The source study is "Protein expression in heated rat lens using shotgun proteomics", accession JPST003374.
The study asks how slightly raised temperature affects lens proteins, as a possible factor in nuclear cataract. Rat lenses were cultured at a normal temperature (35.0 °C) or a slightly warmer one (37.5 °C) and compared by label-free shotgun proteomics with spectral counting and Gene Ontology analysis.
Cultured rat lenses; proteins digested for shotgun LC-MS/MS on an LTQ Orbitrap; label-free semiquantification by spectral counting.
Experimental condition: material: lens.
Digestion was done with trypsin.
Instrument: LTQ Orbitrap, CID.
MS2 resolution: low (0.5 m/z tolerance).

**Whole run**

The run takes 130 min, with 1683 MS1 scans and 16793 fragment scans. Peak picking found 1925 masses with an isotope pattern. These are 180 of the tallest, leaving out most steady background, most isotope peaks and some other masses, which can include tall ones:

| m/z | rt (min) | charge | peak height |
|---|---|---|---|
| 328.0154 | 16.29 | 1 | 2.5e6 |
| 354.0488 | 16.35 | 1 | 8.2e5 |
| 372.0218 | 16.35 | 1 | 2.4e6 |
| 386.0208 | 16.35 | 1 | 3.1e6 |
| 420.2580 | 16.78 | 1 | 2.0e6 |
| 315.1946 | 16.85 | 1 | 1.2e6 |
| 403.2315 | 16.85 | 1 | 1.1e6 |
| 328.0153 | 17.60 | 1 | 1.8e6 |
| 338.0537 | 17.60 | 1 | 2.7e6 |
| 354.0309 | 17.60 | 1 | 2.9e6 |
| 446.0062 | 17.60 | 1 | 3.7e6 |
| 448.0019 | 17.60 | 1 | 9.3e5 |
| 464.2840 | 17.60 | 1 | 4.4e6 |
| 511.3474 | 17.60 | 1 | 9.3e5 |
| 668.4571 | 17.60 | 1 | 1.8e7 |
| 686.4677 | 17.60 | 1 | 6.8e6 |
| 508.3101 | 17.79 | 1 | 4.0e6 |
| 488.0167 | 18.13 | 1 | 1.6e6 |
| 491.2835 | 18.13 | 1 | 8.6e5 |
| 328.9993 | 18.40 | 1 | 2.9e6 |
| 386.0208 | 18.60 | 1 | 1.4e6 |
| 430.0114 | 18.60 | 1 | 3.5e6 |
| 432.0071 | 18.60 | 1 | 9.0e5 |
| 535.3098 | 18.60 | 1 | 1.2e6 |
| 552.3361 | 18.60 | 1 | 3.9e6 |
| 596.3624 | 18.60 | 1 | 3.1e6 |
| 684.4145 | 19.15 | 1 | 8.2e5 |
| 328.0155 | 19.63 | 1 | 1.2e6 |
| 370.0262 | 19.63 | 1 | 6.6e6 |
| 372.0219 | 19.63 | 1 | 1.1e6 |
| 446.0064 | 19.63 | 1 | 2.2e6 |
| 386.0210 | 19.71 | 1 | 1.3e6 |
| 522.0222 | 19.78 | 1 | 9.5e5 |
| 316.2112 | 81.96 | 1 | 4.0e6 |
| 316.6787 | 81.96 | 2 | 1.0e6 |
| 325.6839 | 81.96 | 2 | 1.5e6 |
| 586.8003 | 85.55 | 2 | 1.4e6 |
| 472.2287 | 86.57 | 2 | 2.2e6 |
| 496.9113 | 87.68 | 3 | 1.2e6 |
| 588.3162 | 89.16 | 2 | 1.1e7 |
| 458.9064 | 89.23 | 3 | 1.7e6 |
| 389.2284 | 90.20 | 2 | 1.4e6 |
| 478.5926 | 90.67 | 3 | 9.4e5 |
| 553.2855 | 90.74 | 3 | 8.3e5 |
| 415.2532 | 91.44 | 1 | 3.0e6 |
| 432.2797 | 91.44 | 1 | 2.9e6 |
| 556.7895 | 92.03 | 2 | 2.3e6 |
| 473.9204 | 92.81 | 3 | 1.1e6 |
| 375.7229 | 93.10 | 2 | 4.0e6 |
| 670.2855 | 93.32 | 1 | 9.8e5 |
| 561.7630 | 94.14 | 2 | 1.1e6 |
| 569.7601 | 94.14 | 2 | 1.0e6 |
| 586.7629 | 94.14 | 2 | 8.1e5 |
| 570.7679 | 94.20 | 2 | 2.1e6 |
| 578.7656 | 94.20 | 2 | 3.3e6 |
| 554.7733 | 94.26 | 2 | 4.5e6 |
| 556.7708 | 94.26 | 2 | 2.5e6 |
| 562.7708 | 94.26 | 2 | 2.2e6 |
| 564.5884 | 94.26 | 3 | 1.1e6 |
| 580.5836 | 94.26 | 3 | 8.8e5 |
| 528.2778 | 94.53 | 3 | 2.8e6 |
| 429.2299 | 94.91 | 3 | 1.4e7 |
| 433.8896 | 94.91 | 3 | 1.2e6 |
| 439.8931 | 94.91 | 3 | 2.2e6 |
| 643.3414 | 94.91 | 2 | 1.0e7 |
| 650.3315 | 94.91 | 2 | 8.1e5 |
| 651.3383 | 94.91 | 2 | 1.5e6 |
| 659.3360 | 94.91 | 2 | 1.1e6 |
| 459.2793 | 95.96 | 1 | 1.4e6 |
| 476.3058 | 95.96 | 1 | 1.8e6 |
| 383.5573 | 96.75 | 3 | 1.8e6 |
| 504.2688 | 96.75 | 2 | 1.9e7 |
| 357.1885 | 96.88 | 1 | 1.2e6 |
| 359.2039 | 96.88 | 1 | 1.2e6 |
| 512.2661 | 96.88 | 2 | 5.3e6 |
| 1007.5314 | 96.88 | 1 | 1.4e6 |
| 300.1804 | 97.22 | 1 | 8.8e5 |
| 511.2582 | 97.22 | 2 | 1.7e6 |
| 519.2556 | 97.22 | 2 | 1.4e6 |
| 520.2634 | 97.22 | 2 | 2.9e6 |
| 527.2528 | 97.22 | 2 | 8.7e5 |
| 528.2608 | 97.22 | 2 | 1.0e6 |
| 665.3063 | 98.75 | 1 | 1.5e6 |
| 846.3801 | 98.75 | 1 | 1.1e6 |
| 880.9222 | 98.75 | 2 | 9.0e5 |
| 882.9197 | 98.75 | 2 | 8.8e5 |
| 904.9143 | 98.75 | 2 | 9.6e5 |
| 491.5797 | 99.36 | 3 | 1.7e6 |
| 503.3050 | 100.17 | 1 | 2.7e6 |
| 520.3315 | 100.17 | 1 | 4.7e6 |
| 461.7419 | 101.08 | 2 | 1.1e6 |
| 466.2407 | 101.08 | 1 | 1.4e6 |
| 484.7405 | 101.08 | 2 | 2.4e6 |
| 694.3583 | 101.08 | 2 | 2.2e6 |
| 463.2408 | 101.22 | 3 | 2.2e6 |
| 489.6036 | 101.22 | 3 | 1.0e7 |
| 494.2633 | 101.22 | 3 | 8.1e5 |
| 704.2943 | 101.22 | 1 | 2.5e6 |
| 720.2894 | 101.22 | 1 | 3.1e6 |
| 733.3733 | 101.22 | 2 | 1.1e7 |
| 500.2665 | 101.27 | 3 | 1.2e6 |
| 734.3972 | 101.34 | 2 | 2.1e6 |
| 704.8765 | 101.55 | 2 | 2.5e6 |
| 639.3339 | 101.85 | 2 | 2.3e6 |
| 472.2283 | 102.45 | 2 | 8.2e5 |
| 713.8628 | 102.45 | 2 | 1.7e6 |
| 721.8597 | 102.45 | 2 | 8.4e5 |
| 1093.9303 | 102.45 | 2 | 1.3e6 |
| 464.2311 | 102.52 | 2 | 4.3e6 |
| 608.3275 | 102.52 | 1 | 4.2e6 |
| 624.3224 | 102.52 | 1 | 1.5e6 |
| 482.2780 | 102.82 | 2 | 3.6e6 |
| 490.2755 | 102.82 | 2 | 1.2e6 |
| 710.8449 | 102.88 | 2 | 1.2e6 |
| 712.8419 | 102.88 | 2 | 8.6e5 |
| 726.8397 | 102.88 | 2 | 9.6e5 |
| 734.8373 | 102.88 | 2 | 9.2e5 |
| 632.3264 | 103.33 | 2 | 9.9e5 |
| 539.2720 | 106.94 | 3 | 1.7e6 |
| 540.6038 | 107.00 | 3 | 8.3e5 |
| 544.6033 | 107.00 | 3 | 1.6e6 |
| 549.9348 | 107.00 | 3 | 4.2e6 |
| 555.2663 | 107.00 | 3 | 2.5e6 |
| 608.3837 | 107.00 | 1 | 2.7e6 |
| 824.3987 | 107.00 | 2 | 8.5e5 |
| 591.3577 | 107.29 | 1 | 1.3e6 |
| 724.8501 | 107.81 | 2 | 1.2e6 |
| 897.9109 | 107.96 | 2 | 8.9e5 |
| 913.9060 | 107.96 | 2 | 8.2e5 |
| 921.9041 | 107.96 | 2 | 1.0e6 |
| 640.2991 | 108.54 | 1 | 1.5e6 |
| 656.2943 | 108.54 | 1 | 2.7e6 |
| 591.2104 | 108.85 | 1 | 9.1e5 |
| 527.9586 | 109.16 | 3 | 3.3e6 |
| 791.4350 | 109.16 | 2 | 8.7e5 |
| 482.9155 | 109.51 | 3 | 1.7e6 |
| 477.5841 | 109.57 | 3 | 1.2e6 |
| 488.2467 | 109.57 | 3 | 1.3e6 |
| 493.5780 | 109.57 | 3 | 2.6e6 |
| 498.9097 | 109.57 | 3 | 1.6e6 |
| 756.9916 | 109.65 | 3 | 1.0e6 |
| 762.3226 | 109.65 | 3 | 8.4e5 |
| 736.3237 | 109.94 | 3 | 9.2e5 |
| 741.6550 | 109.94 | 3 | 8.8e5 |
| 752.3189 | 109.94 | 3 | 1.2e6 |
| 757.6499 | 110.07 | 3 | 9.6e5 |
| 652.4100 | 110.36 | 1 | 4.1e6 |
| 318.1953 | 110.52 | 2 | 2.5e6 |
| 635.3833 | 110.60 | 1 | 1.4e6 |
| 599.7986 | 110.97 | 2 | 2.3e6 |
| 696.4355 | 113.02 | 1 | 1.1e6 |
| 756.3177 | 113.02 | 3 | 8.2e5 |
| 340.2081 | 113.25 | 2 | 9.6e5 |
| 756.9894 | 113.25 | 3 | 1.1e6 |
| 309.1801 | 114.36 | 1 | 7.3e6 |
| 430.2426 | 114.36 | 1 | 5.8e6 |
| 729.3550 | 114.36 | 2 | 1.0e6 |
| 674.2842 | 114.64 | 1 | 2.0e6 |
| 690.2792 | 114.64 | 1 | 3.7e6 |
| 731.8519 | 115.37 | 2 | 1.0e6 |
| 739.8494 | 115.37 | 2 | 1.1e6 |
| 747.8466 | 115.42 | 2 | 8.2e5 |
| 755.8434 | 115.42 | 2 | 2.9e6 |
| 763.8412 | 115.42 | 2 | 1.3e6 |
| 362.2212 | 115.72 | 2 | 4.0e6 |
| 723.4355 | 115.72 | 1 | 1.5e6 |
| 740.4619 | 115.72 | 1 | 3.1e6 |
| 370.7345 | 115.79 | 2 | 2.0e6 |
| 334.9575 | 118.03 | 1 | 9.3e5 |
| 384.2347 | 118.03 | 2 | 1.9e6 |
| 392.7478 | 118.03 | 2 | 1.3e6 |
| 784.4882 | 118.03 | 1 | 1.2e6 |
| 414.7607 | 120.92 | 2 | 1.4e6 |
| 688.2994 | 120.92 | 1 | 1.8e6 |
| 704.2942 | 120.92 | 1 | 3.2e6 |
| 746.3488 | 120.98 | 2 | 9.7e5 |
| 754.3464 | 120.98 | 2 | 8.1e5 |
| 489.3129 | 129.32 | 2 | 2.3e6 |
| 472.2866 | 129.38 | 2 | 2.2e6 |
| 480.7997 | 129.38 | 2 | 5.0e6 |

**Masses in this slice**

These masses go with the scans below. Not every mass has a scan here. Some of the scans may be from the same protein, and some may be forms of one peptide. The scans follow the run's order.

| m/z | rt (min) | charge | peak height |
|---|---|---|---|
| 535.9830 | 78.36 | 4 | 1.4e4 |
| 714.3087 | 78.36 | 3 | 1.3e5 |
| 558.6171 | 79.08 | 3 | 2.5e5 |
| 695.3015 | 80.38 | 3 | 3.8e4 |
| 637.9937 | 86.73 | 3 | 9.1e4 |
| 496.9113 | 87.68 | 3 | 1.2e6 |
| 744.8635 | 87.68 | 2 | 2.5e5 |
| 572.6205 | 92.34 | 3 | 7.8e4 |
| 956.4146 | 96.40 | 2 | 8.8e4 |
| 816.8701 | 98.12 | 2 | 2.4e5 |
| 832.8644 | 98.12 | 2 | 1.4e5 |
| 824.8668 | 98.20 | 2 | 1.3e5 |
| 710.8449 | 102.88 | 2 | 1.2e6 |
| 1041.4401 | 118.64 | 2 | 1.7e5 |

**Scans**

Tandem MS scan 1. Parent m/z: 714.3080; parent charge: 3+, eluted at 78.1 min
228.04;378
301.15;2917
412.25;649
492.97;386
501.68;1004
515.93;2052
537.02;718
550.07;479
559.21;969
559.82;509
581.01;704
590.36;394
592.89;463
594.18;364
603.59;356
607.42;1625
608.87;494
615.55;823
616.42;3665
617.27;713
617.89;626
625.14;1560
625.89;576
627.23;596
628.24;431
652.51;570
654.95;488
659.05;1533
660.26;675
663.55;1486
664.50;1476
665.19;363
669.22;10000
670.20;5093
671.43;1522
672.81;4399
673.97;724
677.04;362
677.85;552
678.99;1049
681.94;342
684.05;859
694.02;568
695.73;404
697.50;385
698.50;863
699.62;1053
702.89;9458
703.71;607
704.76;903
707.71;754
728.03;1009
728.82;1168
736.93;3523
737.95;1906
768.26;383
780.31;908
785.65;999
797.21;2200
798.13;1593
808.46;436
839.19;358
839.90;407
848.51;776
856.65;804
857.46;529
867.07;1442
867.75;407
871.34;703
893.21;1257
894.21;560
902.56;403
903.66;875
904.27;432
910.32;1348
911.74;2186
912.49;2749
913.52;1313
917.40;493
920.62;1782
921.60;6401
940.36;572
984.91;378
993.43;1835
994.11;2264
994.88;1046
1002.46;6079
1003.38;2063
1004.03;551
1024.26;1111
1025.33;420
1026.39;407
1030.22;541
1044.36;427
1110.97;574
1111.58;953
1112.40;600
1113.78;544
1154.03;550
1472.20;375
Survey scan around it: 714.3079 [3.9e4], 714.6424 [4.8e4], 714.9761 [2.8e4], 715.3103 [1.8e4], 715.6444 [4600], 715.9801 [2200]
Peaks accounted for:
m/z 669.22: y5
m/z 797.21: y6 +Q
m/z 910.32: y7 +L
m/z 1024.26: y8 +N
m/z 1111.58: y9 +S
m/z 625.14: y10++ +H
m/z 856.65: y14++
m/z 920.62: y15++ +E
m/z 1002.46: y16++ +Y
m/z 301.15: b2 +HY
m/z 677.04: b5 +EC(+57.02)S
m/z 893.21: b7 +TD
m/z 1030.22: b8 +H
m/z 515.93: b8++
m/z 559.21: b9++ +S
m/z 616.42: b10++ +N
m/z 672.81: b11++ +L
m/z 736.93: b12++ +Q
m/z 785.65: b13++ +P
m/z 867.07: b14++ +Y
m/z 940.36: b15++ +F
m/z 780.31: y6-NH3
m/z 993.43: y16-H2O++
m/z 659.05: b5-H2O
m/z 607.42: b10-H2O++
m/z 670.20: y5 13C
m/z 894.21: b7 13C
m/z 1025.33: y8 13C
m/z 1112.40: y9 13C
Likeliest peptide: HYEC(+57.02)STDHSNLQPYFSR 99%
Source protein: Gamma-crystallin E (Cryge, P02528) (or a close relative)

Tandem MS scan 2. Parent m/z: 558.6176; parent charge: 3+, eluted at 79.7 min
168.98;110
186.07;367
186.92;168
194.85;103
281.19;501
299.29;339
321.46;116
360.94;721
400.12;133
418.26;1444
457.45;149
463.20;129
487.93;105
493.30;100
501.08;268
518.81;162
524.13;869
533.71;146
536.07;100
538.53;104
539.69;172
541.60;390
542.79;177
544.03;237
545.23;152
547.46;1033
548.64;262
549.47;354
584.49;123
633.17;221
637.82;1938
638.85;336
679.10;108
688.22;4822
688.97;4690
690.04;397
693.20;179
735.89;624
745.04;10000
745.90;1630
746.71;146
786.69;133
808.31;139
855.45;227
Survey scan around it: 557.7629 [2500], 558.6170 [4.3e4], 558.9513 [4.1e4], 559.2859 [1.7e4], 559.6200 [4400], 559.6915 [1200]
Peaks accounted for:
m/z 360.94: y6++
m/z 418.26: y7++ +D
m/z 637.82: y10++ +FYE
m/z 688.22: y11++ +T
m/z 745.04: y12++ +I
m/z 186.07: b2 +GK
m/z 299.29: b3 +I
m/z 547.46: b5 +TF
m/z 735.89: y12-H2O++
m/z 281.19: b3-H2O
m/z 548.64: b5 13C
Likeliest peptide: GKITFYEDRGFQGR 99%
Source protein: Gamma-crystallin E (Cryge, P02528) (or a close relative)

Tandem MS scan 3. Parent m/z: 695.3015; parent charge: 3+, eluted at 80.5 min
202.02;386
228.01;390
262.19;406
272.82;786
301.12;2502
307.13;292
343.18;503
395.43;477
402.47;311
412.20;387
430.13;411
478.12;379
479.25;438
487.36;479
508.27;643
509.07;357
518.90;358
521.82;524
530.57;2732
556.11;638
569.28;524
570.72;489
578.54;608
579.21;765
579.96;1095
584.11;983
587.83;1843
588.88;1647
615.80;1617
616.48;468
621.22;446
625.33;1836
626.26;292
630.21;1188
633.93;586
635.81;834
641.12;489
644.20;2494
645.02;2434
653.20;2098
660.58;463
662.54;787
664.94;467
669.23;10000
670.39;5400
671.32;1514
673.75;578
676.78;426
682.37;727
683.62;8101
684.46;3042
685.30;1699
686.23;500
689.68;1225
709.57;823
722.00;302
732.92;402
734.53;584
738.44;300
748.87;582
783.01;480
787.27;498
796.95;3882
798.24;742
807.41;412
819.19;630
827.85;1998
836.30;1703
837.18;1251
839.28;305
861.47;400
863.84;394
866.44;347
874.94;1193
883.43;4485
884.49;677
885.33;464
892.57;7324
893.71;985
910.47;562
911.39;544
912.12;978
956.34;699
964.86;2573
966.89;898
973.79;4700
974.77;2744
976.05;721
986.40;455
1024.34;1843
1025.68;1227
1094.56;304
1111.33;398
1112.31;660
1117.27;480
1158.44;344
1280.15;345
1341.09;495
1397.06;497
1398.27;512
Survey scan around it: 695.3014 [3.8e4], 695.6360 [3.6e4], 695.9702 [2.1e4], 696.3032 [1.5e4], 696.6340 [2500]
Compared with scan 1, this peptide measures about 57.02 Da lighter. Shared peaks include scan 1's b2, y5, y7 and y8. Shifted by that mass, divided by the ion's charge: that scan's b7 to 836.30, b8++ to 487.36, b9++ to 530.57, b10++ to 587.83, b11++ to 644.20.
Peaks accounted for:
m/z 262.19: y2 +SR
m/z 669.23: y5 +PYF
m/z 910.47: y7 +LQ
m/z 1024.34: y8 +N
m/z 682.37: y11++ +DHS
m/z 732.92: y12++ +T
m/z 827.85: y14++ +CS
m/z 892.57: y15++ +E
m/z 973.79: y16++ +Y
m/z 301.12: b2 +HY
m/z 430.13: b3 +E
m/z 836.30: b7
m/z 487.36: b8++ +H
m/z 530.57: b9++ +S
m/z 587.83: b10++ +N
m/z 644.20: b11++ +L
m/z 912.12: b15++
m/z 615.80: y10-H2O++
m/z 883.43: y15-H2O++
m/z 964.86: y16-H2O++
m/z 412.20: b3-H2O
m/z 689.68: prec-H2O+++
m/z 670.39: y5 13C
Likeliest peptide: HYECSTDHSNLQPYFSR 99%
Source protein: Gamma-crystallin E (Cryge, P02528) (or a close relative)

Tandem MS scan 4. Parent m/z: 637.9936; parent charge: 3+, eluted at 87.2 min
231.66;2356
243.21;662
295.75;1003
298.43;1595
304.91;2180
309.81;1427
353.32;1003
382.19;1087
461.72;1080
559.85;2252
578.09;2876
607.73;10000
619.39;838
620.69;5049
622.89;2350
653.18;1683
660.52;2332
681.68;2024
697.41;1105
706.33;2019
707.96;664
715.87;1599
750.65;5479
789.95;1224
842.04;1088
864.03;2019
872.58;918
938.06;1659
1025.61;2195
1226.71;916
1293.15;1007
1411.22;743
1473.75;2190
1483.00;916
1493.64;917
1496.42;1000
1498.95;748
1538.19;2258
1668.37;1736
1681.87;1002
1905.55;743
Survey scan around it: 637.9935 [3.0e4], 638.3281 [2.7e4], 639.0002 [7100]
Peaks accounted for: none
Likeliest peptide: no confident match

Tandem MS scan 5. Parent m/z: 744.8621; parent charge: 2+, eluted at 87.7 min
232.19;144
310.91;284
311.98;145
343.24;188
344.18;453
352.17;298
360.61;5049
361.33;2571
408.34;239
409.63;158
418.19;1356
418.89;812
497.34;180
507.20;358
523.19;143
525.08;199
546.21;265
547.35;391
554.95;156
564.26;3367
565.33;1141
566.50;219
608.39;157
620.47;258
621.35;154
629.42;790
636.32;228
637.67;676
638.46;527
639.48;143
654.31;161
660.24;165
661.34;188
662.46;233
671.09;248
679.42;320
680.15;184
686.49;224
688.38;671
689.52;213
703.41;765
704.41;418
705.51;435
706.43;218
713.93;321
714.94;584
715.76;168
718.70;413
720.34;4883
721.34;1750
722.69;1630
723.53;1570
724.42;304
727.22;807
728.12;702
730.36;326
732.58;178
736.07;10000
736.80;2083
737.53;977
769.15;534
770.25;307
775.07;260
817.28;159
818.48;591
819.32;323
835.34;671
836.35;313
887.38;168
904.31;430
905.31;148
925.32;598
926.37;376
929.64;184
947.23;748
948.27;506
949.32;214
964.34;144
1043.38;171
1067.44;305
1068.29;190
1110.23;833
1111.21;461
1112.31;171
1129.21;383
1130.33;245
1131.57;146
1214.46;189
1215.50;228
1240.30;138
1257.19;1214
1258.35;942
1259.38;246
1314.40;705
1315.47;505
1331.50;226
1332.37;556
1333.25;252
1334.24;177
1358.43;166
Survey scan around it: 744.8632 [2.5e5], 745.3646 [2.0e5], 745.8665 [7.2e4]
Against scan 2, the neutral mass is about 185.12 Da lighter. Shared peaks include scan 2's y6++, y7++ and y11++.
Peaks accounted for:
m/z 564.26: y5
m/z 720.34: y6 +R
m/z 360.61: y6++
m/z 835.34: y7 +D
m/z 418.19: y7++
m/z 688.38: y11++
m/z 769.15: b6
m/z 925.32: b7 +R
m/z 546.21: y5-H2O
m/z 344.18: b3-H2O
m/z 636.32: b5-H2O
m/z 736.07: prec-H2O++
m/z 736.80: prec-NH3++
m/z 565.33: y5 13C
m/z 721.34: y6 13C
m/z 770.25: b6 13C
m/z 836.35: y7 13C
m/z 926.37: b7 13C
Likeliest peptide: ITFYEDRGFQGR 99%
Source protein: Gamma-crystallin E (Cryge, P02528) (or a close relative)

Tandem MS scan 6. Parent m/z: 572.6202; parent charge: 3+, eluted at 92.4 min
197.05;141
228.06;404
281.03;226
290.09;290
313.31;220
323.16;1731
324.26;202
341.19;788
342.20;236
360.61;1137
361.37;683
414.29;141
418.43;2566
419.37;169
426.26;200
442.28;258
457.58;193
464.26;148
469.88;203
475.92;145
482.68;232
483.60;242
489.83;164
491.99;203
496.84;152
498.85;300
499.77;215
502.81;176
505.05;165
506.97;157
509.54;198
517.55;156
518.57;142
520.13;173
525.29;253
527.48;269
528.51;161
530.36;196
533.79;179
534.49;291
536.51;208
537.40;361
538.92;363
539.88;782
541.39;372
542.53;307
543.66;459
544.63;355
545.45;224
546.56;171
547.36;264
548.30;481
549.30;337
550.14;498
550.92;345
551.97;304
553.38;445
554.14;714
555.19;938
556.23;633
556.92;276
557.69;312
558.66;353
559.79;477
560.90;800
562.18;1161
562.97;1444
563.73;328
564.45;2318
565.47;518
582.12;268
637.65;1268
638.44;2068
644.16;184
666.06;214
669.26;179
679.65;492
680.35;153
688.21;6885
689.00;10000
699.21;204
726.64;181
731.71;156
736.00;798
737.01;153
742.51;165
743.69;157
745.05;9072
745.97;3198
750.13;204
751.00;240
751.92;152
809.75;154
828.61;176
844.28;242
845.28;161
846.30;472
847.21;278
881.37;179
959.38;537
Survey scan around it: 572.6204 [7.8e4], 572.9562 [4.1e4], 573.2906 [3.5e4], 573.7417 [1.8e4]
Relative to scan 2, the neutral mass is about 42.01 Da heavier. The peaks in common include scan 2's y7++, y10++, y11++ and y12++.
Peaks accounted for:
m/z 564.45: y5
m/z 418.43: y7++ +DR
m/z 637.65: y10++ +FYE
m/z 688.21: y11++ +T
m/z 745.05: y12++ +I
m/z 442.28: b4
m/z 323.16: b3-H2O
m/z 313.31: a3
m/z 360.61: y3 or y6++
m/z 565.47: y5 13C
Likeliest peptide: (+42.01)-GKITFYEDRGFQGR 90%; alternatively GK(+42.01)ITFYEDRGFQGR 5%
The doubt is over which residue is modified.
Source protein: Gamma-crystallin E (Cryge, P02528) (or a close relative)

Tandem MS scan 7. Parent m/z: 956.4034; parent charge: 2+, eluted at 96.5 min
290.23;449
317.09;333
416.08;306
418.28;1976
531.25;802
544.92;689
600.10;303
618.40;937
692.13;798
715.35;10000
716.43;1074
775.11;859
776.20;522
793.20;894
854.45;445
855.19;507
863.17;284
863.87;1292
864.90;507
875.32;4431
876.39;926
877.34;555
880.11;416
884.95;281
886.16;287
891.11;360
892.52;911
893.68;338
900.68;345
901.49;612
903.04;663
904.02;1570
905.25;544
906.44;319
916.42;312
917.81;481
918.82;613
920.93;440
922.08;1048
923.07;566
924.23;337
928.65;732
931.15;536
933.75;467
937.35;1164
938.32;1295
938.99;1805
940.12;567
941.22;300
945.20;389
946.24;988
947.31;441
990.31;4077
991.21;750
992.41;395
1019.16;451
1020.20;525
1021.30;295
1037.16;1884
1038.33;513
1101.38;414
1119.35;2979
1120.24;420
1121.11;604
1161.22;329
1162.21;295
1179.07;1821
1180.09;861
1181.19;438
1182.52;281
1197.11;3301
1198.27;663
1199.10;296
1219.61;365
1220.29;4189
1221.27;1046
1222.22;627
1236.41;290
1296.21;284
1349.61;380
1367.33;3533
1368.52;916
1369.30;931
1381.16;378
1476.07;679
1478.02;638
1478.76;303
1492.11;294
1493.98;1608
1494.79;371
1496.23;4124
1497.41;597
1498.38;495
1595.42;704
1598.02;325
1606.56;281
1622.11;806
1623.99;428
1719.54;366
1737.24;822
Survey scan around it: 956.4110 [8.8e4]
Peaks accounted for:
m/z 418.28: y3 +QDR
m/z 531.25: y4 +L
m/z 618.40: y5 +S
m/z 715.35: y6 +P
m/z 875.32: y7 +C(+57.02)
m/z 990.31: y8 +D
m/z 1119.35: y9 +E
m/z 1220.29: y10 +T
m/z 1367.33: y11 +F
m/z 1496.23: y12 +E
m/z 1595.42: y13 +V
m/z 863.87: y14++ +M
m/z 317.09: b3 +GQM
m/z 416.08: b4 +V
m/z 692.13: b6 +EF
m/z 793.20: b7 +T
m/z 922.08: b8 +E
m/z 1037.16: b9 +D
m/z 1197.11: b10 +C(+57.02)
m/z 600.10: y5-H2O
m/z 1101.38: y9-H2O
m/z 775.11: b7-H2O
m/z 1019.16: b9-H2O
m/z 1020.20: b9-NH3
m/z 1719.54: b15-H2O
m/z 716.43: y6 13C
m/z 876.39: y7 13C
m/z 923.07: b8 13C
m/z 991.21: y8 13C
m/z 1021.30: b9-NH3 13C
m/z 1038.33: b9 13C
m/z 1120.24: y9 13C
m/z 1198.27: b10 13C
m/z 1221.27: y10 13C
m/z 1368.52: y11 13C
m/z 1497.41: y12 13C
Likeliest peptide: GQMVEFTEDC(+57.02)PSLQDR 90%
Source protein: Gamma-crystallin D (Crygd, P10067)

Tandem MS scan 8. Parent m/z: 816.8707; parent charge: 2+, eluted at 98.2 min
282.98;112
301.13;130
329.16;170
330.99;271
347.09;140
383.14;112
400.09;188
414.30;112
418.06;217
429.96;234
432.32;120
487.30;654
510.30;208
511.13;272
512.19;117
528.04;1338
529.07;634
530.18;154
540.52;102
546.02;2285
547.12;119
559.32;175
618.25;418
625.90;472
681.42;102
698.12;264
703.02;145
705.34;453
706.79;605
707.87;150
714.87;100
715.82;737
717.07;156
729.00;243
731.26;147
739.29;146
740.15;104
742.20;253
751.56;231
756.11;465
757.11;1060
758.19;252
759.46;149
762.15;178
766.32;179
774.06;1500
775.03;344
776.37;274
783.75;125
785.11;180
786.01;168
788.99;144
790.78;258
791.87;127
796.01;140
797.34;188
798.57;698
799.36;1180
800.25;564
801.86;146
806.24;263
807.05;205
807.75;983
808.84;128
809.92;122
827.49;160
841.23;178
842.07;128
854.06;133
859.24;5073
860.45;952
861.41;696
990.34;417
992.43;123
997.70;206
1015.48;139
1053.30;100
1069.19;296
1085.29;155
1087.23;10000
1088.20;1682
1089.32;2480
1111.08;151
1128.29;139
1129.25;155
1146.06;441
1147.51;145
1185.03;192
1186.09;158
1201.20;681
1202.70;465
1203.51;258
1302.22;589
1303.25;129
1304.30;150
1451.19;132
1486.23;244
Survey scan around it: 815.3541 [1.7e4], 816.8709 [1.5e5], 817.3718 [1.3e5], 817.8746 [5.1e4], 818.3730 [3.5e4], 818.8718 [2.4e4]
Peaks accounted for:
m/z 429.96: y3 +PWK
m/z 618.25: y5 +MG
m/z 705.34: y6 +S
m/z 859.24: y8 +PG
m/z 990.34: y9 +M
m/z 1087.23: y10 +P
m/z 1201.20: y11 +N
m/z 1302.22: y12 +T
m/z 715.82: y13++ +Q
m/z 330.99: b3 +MAQ
m/z 546.02: b5 +TN
m/z 774.06: b7 +PM
m/z 1146.06: b11
m/z 1486.23: b14 +GPW
m/z 1069.19: y10-H2O
m/z 528.04: b5-H2O
m/z 625.90: b6-NH3
m/z 756.11: b7-H2O
m/z 757.11: b7-NH3
m/z 807.75: prec-H2O++
m/z 547.12: b5 13C
m/z 758.19: b7-NH3 13C
m/z 775.03: b7 13C
m/z 1088.20: y10 13C
m/z 1303.25: y12 13C
Likeliest peptide: MAQTNPMPGSMGPWK 99%
Source protein: Beta-crystallin A3 (Cryba1, P14881)

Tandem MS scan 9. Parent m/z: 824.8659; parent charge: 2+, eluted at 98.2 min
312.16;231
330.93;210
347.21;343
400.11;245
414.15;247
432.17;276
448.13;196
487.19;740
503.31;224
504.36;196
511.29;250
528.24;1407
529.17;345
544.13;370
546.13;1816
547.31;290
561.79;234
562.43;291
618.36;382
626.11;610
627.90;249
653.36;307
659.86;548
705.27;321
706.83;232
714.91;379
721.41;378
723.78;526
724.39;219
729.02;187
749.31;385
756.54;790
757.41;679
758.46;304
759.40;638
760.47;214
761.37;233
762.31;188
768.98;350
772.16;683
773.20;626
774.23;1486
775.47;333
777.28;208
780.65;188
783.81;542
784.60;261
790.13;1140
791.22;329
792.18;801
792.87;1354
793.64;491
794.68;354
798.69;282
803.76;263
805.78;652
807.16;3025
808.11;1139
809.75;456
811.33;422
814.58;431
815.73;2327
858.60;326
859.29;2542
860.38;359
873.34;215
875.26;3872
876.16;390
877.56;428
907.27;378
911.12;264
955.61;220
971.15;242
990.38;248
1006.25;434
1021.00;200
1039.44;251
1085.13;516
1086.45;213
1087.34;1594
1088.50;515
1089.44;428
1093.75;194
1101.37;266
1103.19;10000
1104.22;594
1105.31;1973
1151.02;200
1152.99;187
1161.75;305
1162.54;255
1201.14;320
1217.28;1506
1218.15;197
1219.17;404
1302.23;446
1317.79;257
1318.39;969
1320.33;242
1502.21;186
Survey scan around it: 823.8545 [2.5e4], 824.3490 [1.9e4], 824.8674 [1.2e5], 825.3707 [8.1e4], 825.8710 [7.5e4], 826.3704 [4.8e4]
Peaks accounted for:
m/z 487.19: y4
m/z 875.26: y8
m/z 1006.25: y9 +M
m/z 1103.19: y10 +P
m/z 1217.28: y11 +N
m/z 1318.39: y12 +T
m/z 330.93: b3 +MAQ
m/z 432.17: b4 +T
m/z 546.13: b5 +N
m/z 774.23: b7 +PM
m/z 414.15: b4-H2O
m/z 528.24: b5-H2O
m/z 626.11: b6-NH3
m/z 815.73: prec-H2O++
m/z 547.31: b5 13C
m/z 876.16: y8 13C
m/z 1104.22: y10 13C
m/z 1218.15: y11 13C
Likeliest peptide: MAQTNPMPGSM(+15.99)GPWK 50%; alternatively MAQTNPMP(+15.99)GSMGPWK 40%; alternatively MAQTNPM(+15.99)PGSMGPWK 10%
The doubt is over which residue is modified.
Source protein: Beta-crystallin A3 (Cryba1, P14881)

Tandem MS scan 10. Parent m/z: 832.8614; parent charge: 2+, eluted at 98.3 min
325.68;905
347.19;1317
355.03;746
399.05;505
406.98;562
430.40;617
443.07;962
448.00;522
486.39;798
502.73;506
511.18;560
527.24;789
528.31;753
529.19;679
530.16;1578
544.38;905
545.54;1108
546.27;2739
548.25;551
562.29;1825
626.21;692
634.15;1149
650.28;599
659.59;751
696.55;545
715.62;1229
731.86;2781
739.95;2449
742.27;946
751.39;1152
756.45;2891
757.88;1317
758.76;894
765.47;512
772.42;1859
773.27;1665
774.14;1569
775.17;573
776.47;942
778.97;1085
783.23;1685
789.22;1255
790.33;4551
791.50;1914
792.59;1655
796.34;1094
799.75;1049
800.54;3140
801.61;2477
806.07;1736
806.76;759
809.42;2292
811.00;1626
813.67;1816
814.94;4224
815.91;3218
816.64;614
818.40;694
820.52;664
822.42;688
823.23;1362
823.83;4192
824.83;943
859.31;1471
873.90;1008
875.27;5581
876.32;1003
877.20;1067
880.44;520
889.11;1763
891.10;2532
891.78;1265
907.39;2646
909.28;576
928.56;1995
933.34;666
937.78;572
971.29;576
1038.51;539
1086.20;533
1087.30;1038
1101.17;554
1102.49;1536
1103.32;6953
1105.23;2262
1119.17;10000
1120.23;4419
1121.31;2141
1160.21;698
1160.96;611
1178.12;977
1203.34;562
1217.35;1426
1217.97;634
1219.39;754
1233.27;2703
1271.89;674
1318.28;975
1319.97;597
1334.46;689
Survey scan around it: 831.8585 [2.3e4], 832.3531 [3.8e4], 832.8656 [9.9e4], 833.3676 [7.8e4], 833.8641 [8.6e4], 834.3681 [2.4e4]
Relative to scan 8, the neutral mass is about 31.98 Da heavier. Recurring here: that scan's b5. Shifted by that mass, divided by the ion's charge: that scan's y10 to 1119.17, y11 to 1233.27, y12 to 1334.46, y13++ to 731.86.
Peaks accounted for:
m/z 634.15: y5
m/z 875.27: y8 +PGS
m/z 1119.17: y10 +PM(+15.99)
m/z 1233.27: y11 +N
m/z 1334.46: y12 +T
m/z 731.86: y13++ +Q
m/z 546.27: b5
m/z 790.33: b7 +PM(+15.99)
m/z 626.21: b6-NH3
m/z 1160.21: b11-H2O
m/z 1217.35: b12-H2O
m/z 823.83: prec-H2O++
m/z 791.50: b7 13C
m/z 876.32: y8 13C
m/z 1120.23: y10 13C
Likeliest peptide: MAQTNPM(+15.99)PGSM(+15.99)GPWK 80%; alternatively M(+15.99)AQTNPMPGSM(+15.99)GPWK 10%
The doubt is over which residue is modified.
Source protein: Beta-crystallin A3 (Cryba1, P14881)

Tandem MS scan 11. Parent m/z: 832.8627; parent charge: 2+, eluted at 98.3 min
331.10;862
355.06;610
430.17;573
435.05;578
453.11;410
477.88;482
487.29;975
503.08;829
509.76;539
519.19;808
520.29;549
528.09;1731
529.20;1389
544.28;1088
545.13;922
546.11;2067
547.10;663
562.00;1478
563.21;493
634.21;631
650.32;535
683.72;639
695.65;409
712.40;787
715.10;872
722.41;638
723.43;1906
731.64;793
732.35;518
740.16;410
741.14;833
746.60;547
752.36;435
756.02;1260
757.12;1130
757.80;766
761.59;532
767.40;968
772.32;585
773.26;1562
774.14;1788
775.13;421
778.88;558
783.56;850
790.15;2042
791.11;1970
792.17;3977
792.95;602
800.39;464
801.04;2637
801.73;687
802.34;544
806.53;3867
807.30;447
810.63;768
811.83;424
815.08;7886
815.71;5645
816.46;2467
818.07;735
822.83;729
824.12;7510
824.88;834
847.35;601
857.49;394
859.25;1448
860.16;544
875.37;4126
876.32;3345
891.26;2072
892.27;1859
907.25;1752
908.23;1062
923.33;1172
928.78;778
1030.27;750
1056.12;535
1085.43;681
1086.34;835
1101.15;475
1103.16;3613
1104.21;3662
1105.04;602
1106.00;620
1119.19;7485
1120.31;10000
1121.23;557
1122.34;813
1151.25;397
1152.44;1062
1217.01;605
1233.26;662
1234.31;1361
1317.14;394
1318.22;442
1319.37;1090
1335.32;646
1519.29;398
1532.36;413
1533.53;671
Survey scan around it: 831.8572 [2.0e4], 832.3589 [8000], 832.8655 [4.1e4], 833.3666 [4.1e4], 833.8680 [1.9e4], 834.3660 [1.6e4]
Relative to scan 8, the neutral mass is about 31.98 Da heavier. Shared peaks include scan 8's b3, b5 and y3. Shifted by that mass: scan 8's y10 to 1119.19.
Peaks accounted for:
m/z 430.17: y3 +PWK
m/z 487.29: y4 +G
m/z 634.21: y5 +M(+15.99)
m/z 875.37: y8 +PGS
m/z 1119.19: y10 +PM(+15.99)
m/z 1533.53: y14
m/z 767.40: y14++
m/z 331.10: b3 +MAQ
m/z 546.11: b5 +TN
m/z 790.15: b7 +PM(+15.99)
m/z 528.09: b5-H2O
m/z 772.32: b7-H2O
m/z 773.26: b7-NH3
m/z 859.25: a8
m/z 824.12: prec-H2O++
m/z 547.10: b5 13C
Likeliest peptide: MAQTNPM(+15.99)PGSM(+15.99)GPWK 90%
Source protein: Beta-crystallin A3 (Cryba1, P14881)

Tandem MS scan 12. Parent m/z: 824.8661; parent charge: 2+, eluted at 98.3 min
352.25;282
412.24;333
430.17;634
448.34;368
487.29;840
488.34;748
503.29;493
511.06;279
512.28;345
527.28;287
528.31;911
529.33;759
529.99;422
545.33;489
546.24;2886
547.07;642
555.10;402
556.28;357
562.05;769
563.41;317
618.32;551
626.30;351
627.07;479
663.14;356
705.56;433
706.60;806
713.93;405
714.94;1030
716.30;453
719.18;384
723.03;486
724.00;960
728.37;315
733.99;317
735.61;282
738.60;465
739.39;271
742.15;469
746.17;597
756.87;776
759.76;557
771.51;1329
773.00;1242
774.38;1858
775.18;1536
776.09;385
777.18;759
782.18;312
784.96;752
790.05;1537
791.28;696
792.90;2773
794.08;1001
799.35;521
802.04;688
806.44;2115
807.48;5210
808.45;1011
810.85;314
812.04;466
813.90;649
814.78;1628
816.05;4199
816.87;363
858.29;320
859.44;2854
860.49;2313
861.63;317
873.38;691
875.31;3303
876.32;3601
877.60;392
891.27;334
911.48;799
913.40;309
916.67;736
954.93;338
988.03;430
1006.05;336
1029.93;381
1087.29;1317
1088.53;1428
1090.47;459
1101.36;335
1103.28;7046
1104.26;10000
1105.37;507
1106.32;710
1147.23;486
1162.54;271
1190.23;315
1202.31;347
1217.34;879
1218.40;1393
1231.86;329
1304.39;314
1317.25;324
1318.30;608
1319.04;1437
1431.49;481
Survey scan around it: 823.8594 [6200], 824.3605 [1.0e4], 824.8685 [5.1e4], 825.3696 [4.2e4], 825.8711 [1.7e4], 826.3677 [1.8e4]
Compared with scan 11, the neutral mass is about 15.99 Da lighter. Shared peaks include that scan's b5 and y4. Moved by the same mass: that scan's y5 to 618.32, y8 to 859.44, y10 to 1103.28.
Peaks accounted for:
m/z 487.29: y4
m/z 618.32: y5 +M
m/z 859.44: y8 +PGS
m/z 1103.28: y10 +PM(+15.99)
m/z 1217.34: y11 +N
m/z 724.00: y13++ +QT
m/z 546.24: b5
m/z 1162.54: b11
m/z 412.24: y3-H2O
m/z 714.94: y13-H2O++
m/z 528.31: b5-H2O
m/z 626.30: b6-NH3
m/z 816.05: prec-H2O++
m/z 547.07: b5 13C
Likeliest peptide: MAQTNPM(+15.99)PGSMGPWK 65%; alternatively MAQTNPMP(+15.99)GSMGPWK 20%; alternatively MAQTNPMPGSM(+15.99)GPWK 15%
The doubt is over which residue is modified.
Source protein: Beta-crystallin A3 (Cryba1, P14881)

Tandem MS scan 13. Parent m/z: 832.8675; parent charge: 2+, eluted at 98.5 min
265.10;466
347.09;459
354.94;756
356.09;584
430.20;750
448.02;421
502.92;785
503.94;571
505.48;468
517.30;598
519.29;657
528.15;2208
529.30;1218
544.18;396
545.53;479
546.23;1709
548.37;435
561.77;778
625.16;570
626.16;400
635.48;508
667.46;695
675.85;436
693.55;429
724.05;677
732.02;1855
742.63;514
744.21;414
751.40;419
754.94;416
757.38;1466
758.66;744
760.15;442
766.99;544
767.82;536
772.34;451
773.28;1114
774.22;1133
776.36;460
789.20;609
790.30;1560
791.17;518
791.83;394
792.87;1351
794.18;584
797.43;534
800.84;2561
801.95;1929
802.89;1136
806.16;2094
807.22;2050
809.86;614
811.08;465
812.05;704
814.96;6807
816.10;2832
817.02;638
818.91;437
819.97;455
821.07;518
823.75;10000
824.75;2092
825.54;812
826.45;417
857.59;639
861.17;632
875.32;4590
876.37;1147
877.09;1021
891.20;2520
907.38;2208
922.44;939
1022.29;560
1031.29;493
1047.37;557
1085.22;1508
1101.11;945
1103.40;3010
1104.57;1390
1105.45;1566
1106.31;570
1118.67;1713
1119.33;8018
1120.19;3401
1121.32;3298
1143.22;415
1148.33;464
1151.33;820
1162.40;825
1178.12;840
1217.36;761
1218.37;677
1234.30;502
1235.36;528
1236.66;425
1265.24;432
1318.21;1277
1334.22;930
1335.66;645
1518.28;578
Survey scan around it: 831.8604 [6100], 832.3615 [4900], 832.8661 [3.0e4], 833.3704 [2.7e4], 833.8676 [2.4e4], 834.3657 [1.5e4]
The same precursor as scan 11 and at about the same time. Shared peaks include that scan's b5, b7, y3, y8 and y10.
Peaks accounted for:
m/z 430.20: y3 +PWK
m/z 875.32: y8
m/z 1022.29: y9 +M(+15.99)
m/z 1119.33: y10 +P
m/z 732.02: y13++ +QTN
m/z 546.23: b5
m/z 790.30: b7 +PM(+15.99)
m/z 1031.29: b10 +PGS
m/z 1235.36: b12 +M(+15.99)G
m/z 528.15: b5-H2O
m/z 625.16: b6-H2O
m/z 772.34: b7-H2O
m/z 773.28: b7-NH3
m/z 1217.36: b12-H2O
m/z 823.75: prec-H2O++
m/z 791.17: b7 13C
m/z 876.37: y8 13C
m/z 1120.19: y10 13C
Likeliest peptide: MAQTNPM(+15.99)PGSM(+15.99)GPWK 70%; alternatively MAQTNPM(+15.99)P(+15.99)GSMGPWK 25%
The doubt is over which residue is modified.
Source protein: Beta-crystallin A3 (Cryba1, P14881)

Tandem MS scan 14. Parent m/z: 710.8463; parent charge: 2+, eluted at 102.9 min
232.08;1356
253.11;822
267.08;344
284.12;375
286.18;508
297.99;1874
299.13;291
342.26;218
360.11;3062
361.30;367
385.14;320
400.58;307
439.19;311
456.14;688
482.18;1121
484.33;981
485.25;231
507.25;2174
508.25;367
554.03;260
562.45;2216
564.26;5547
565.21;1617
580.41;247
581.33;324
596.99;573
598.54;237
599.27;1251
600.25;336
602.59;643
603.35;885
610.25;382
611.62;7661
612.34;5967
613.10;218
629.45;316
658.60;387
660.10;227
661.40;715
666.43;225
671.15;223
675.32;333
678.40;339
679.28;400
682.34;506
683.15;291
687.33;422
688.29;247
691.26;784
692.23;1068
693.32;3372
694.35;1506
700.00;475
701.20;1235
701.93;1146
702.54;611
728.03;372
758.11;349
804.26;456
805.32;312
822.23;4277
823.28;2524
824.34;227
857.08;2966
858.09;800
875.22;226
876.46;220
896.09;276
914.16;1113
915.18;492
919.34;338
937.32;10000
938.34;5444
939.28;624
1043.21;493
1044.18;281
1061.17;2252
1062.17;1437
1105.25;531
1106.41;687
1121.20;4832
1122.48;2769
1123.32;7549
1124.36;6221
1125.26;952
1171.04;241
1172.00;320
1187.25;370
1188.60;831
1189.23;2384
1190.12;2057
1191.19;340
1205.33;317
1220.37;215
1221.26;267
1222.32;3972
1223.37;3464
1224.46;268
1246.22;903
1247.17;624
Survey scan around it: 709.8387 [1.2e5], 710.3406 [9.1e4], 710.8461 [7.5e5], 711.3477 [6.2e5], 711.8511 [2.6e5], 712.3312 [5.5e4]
Peaks accounted for:
m/z 232.08: y2 +GR
m/z 360.11: y3 +Q
m/z 507.25: y4 +F
m/z 564.26: y5 +G
m/z 693.32: y6 +E
m/z 822.23: y7 +E
m/z 937.32: y8 +D
m/z 1123.32: y9 +W
m/z 562.45: y9++
m/z 1222.32: y10 +V
m/z 611.62: y10++
m/z 297.99: b3 +VVV
m/z 484.33: b4 +W
m/z 599.27: b5 +D
m/z 857.08: b7 +EE
m/z 914.16: b8 +G
m/z 1061.17: b9 +F
m/z 1189.23: b10 +Q
m/z 1246.22: b11 +G
m/z 804.26: y7-H2O
m/z 919.34: y8-H2O
m/z 1105.25: y9-H2O
m/z 1106.41: y9-NH3
m/z 1205.33: y10-NH3
m/z 456.14: a4
m/z 701.93: prec-H2O++
m/z 361.30: y3 13C
m/z 485.25: b4 13C
m/z 508.25: y4 13C
m/z 565.21: y5 13C
m/z 600.25: b5 13C
m/z 694.35: y6 13C
m/z 823.28: y7 13C
m/z 858.09: b7 13C
m/z 915.18: b8 13C
m/z 938.34: y8 13C
m/z 1062.17: b9 13C
m/z 1124.36: y9 13C
m/z 1190.12: b10 13C
m/z 1223.37: y10 13C
m/z 1247.17: b11 13C
Likeliest peptide: VVVWDEEGFQGR 99%
Source protein: Beta-crystallin A4 (Cryba4, P56374)

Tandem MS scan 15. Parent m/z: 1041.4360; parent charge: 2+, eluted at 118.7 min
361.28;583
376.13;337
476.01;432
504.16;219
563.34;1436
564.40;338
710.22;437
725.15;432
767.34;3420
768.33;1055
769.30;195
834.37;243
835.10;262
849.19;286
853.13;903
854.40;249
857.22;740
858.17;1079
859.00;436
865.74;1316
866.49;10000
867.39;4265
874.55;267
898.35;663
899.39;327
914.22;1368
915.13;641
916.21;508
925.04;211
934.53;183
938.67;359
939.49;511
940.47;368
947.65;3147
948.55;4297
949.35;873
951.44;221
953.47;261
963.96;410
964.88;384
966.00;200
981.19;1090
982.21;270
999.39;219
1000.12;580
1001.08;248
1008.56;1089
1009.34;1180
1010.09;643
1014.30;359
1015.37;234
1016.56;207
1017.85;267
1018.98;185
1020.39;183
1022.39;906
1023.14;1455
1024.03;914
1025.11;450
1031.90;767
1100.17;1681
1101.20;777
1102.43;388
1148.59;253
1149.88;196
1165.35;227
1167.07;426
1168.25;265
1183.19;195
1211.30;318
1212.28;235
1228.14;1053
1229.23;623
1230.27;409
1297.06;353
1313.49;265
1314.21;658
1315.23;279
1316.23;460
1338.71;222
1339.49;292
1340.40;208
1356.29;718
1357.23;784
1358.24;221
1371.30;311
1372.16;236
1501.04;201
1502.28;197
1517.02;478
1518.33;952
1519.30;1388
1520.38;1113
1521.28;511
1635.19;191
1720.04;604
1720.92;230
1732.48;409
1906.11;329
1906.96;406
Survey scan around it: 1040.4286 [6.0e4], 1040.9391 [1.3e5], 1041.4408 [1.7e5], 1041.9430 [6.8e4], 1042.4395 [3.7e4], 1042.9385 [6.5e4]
Peaks accounted for:
m/z 476.01: y4
m/z 563.34: y5 +S
m/z 710.22: y6 +F
m/z 767.34: y7 +G
m/z 914.22: y8 +M(+15.99)
m/z 1100.17: y9 +W
m/z 1228.14: y10 +Q
m/z 1356.29: y11 +Q
m/z 1519.30: y12 +Y
m/z 866.49: y14++ +PD
m/z 947.65: y15++ +Y
m/z 725.15: b6
m/z 853.13: b7 +Q
m/z 981.19: b8 +Q
m/z 1314.21: b10 +WM(+15.99)
m/z 1371.30: b11 +G
m/z 1518.33: b12 +F
m/z 1211.30: y10-NH3
m/z 835.10: b7-H2O
m/z 1031.90: prec-H2O++
m/z 564.40: y5 13C
m/z 768.33: y7 13C
m/z 915.13: y8 13C
m/z 982.21: b8 13C
m/z 1101.20: y9 13C
m/z 1212.28: y10-NH3 13C
m/z 1229.23: y10 13C
m/z 1315.23: b10 13C
m/z 1372.16: b11 13C
m/z 1520.38: y12 13C
Likeliest peptide: GEYPDYQQWM(+15.99)GFSDSVR picked at isotope +1 95%
Source protein: a variant or close relative of Gamma-crystallin E (Cryge, P02528)

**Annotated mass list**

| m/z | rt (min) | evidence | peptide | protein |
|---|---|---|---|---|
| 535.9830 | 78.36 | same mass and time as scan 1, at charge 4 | HYEC(+57.02)STDHSNLQPYFSR | Cryge (or a close relative) |
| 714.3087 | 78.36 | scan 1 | HYEC(+57.02)STDHSNLQPYFSR | Cryge (or a close relative) |
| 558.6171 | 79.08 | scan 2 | GKITFYEDRGFQGR | Cryge (or a close relative) |
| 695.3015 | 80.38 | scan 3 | HYECSTDHSNLQPYFSR | Cryge (or a close relative) |
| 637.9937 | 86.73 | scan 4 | no label | - |
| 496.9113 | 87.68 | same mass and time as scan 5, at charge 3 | ITFYEDRGFQGR | Cryge (or a close relative) |
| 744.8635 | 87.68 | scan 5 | ITFYEDRGFQGR | Cryge (or a close relative) |
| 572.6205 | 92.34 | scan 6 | (+42.01)-GKITFYEDRGFQGR (site uncertain) | Cryge (or a close relative) |
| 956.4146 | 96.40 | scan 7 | GQMVEFTEDC(+57.02)PSLQDR | Crygd |
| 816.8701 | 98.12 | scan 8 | MAQTNPMPGSMGPWK | Cryba1 |
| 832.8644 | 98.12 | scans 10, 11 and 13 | MAQTNPM(+15.99)PGSM(+15.99)GPWK | Cryba1 |
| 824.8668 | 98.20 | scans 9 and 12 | MAQTNPM(+15.99)PGSMGPWK (site uncertain) | Cryba1 |
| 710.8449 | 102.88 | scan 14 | VVVWDEEGFQGR | Cryba4 |
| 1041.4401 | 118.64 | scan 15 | GEYPDYQQWM(+15.99)GFSDSVR picked at isotope +1 | a variant or close relative of Cryge |

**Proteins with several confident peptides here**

- Scans 1, 2, 3, 5, 6 and 15: 4 peptides of Gamma-crystallin E (Cryge, P02528) or of its close relatives.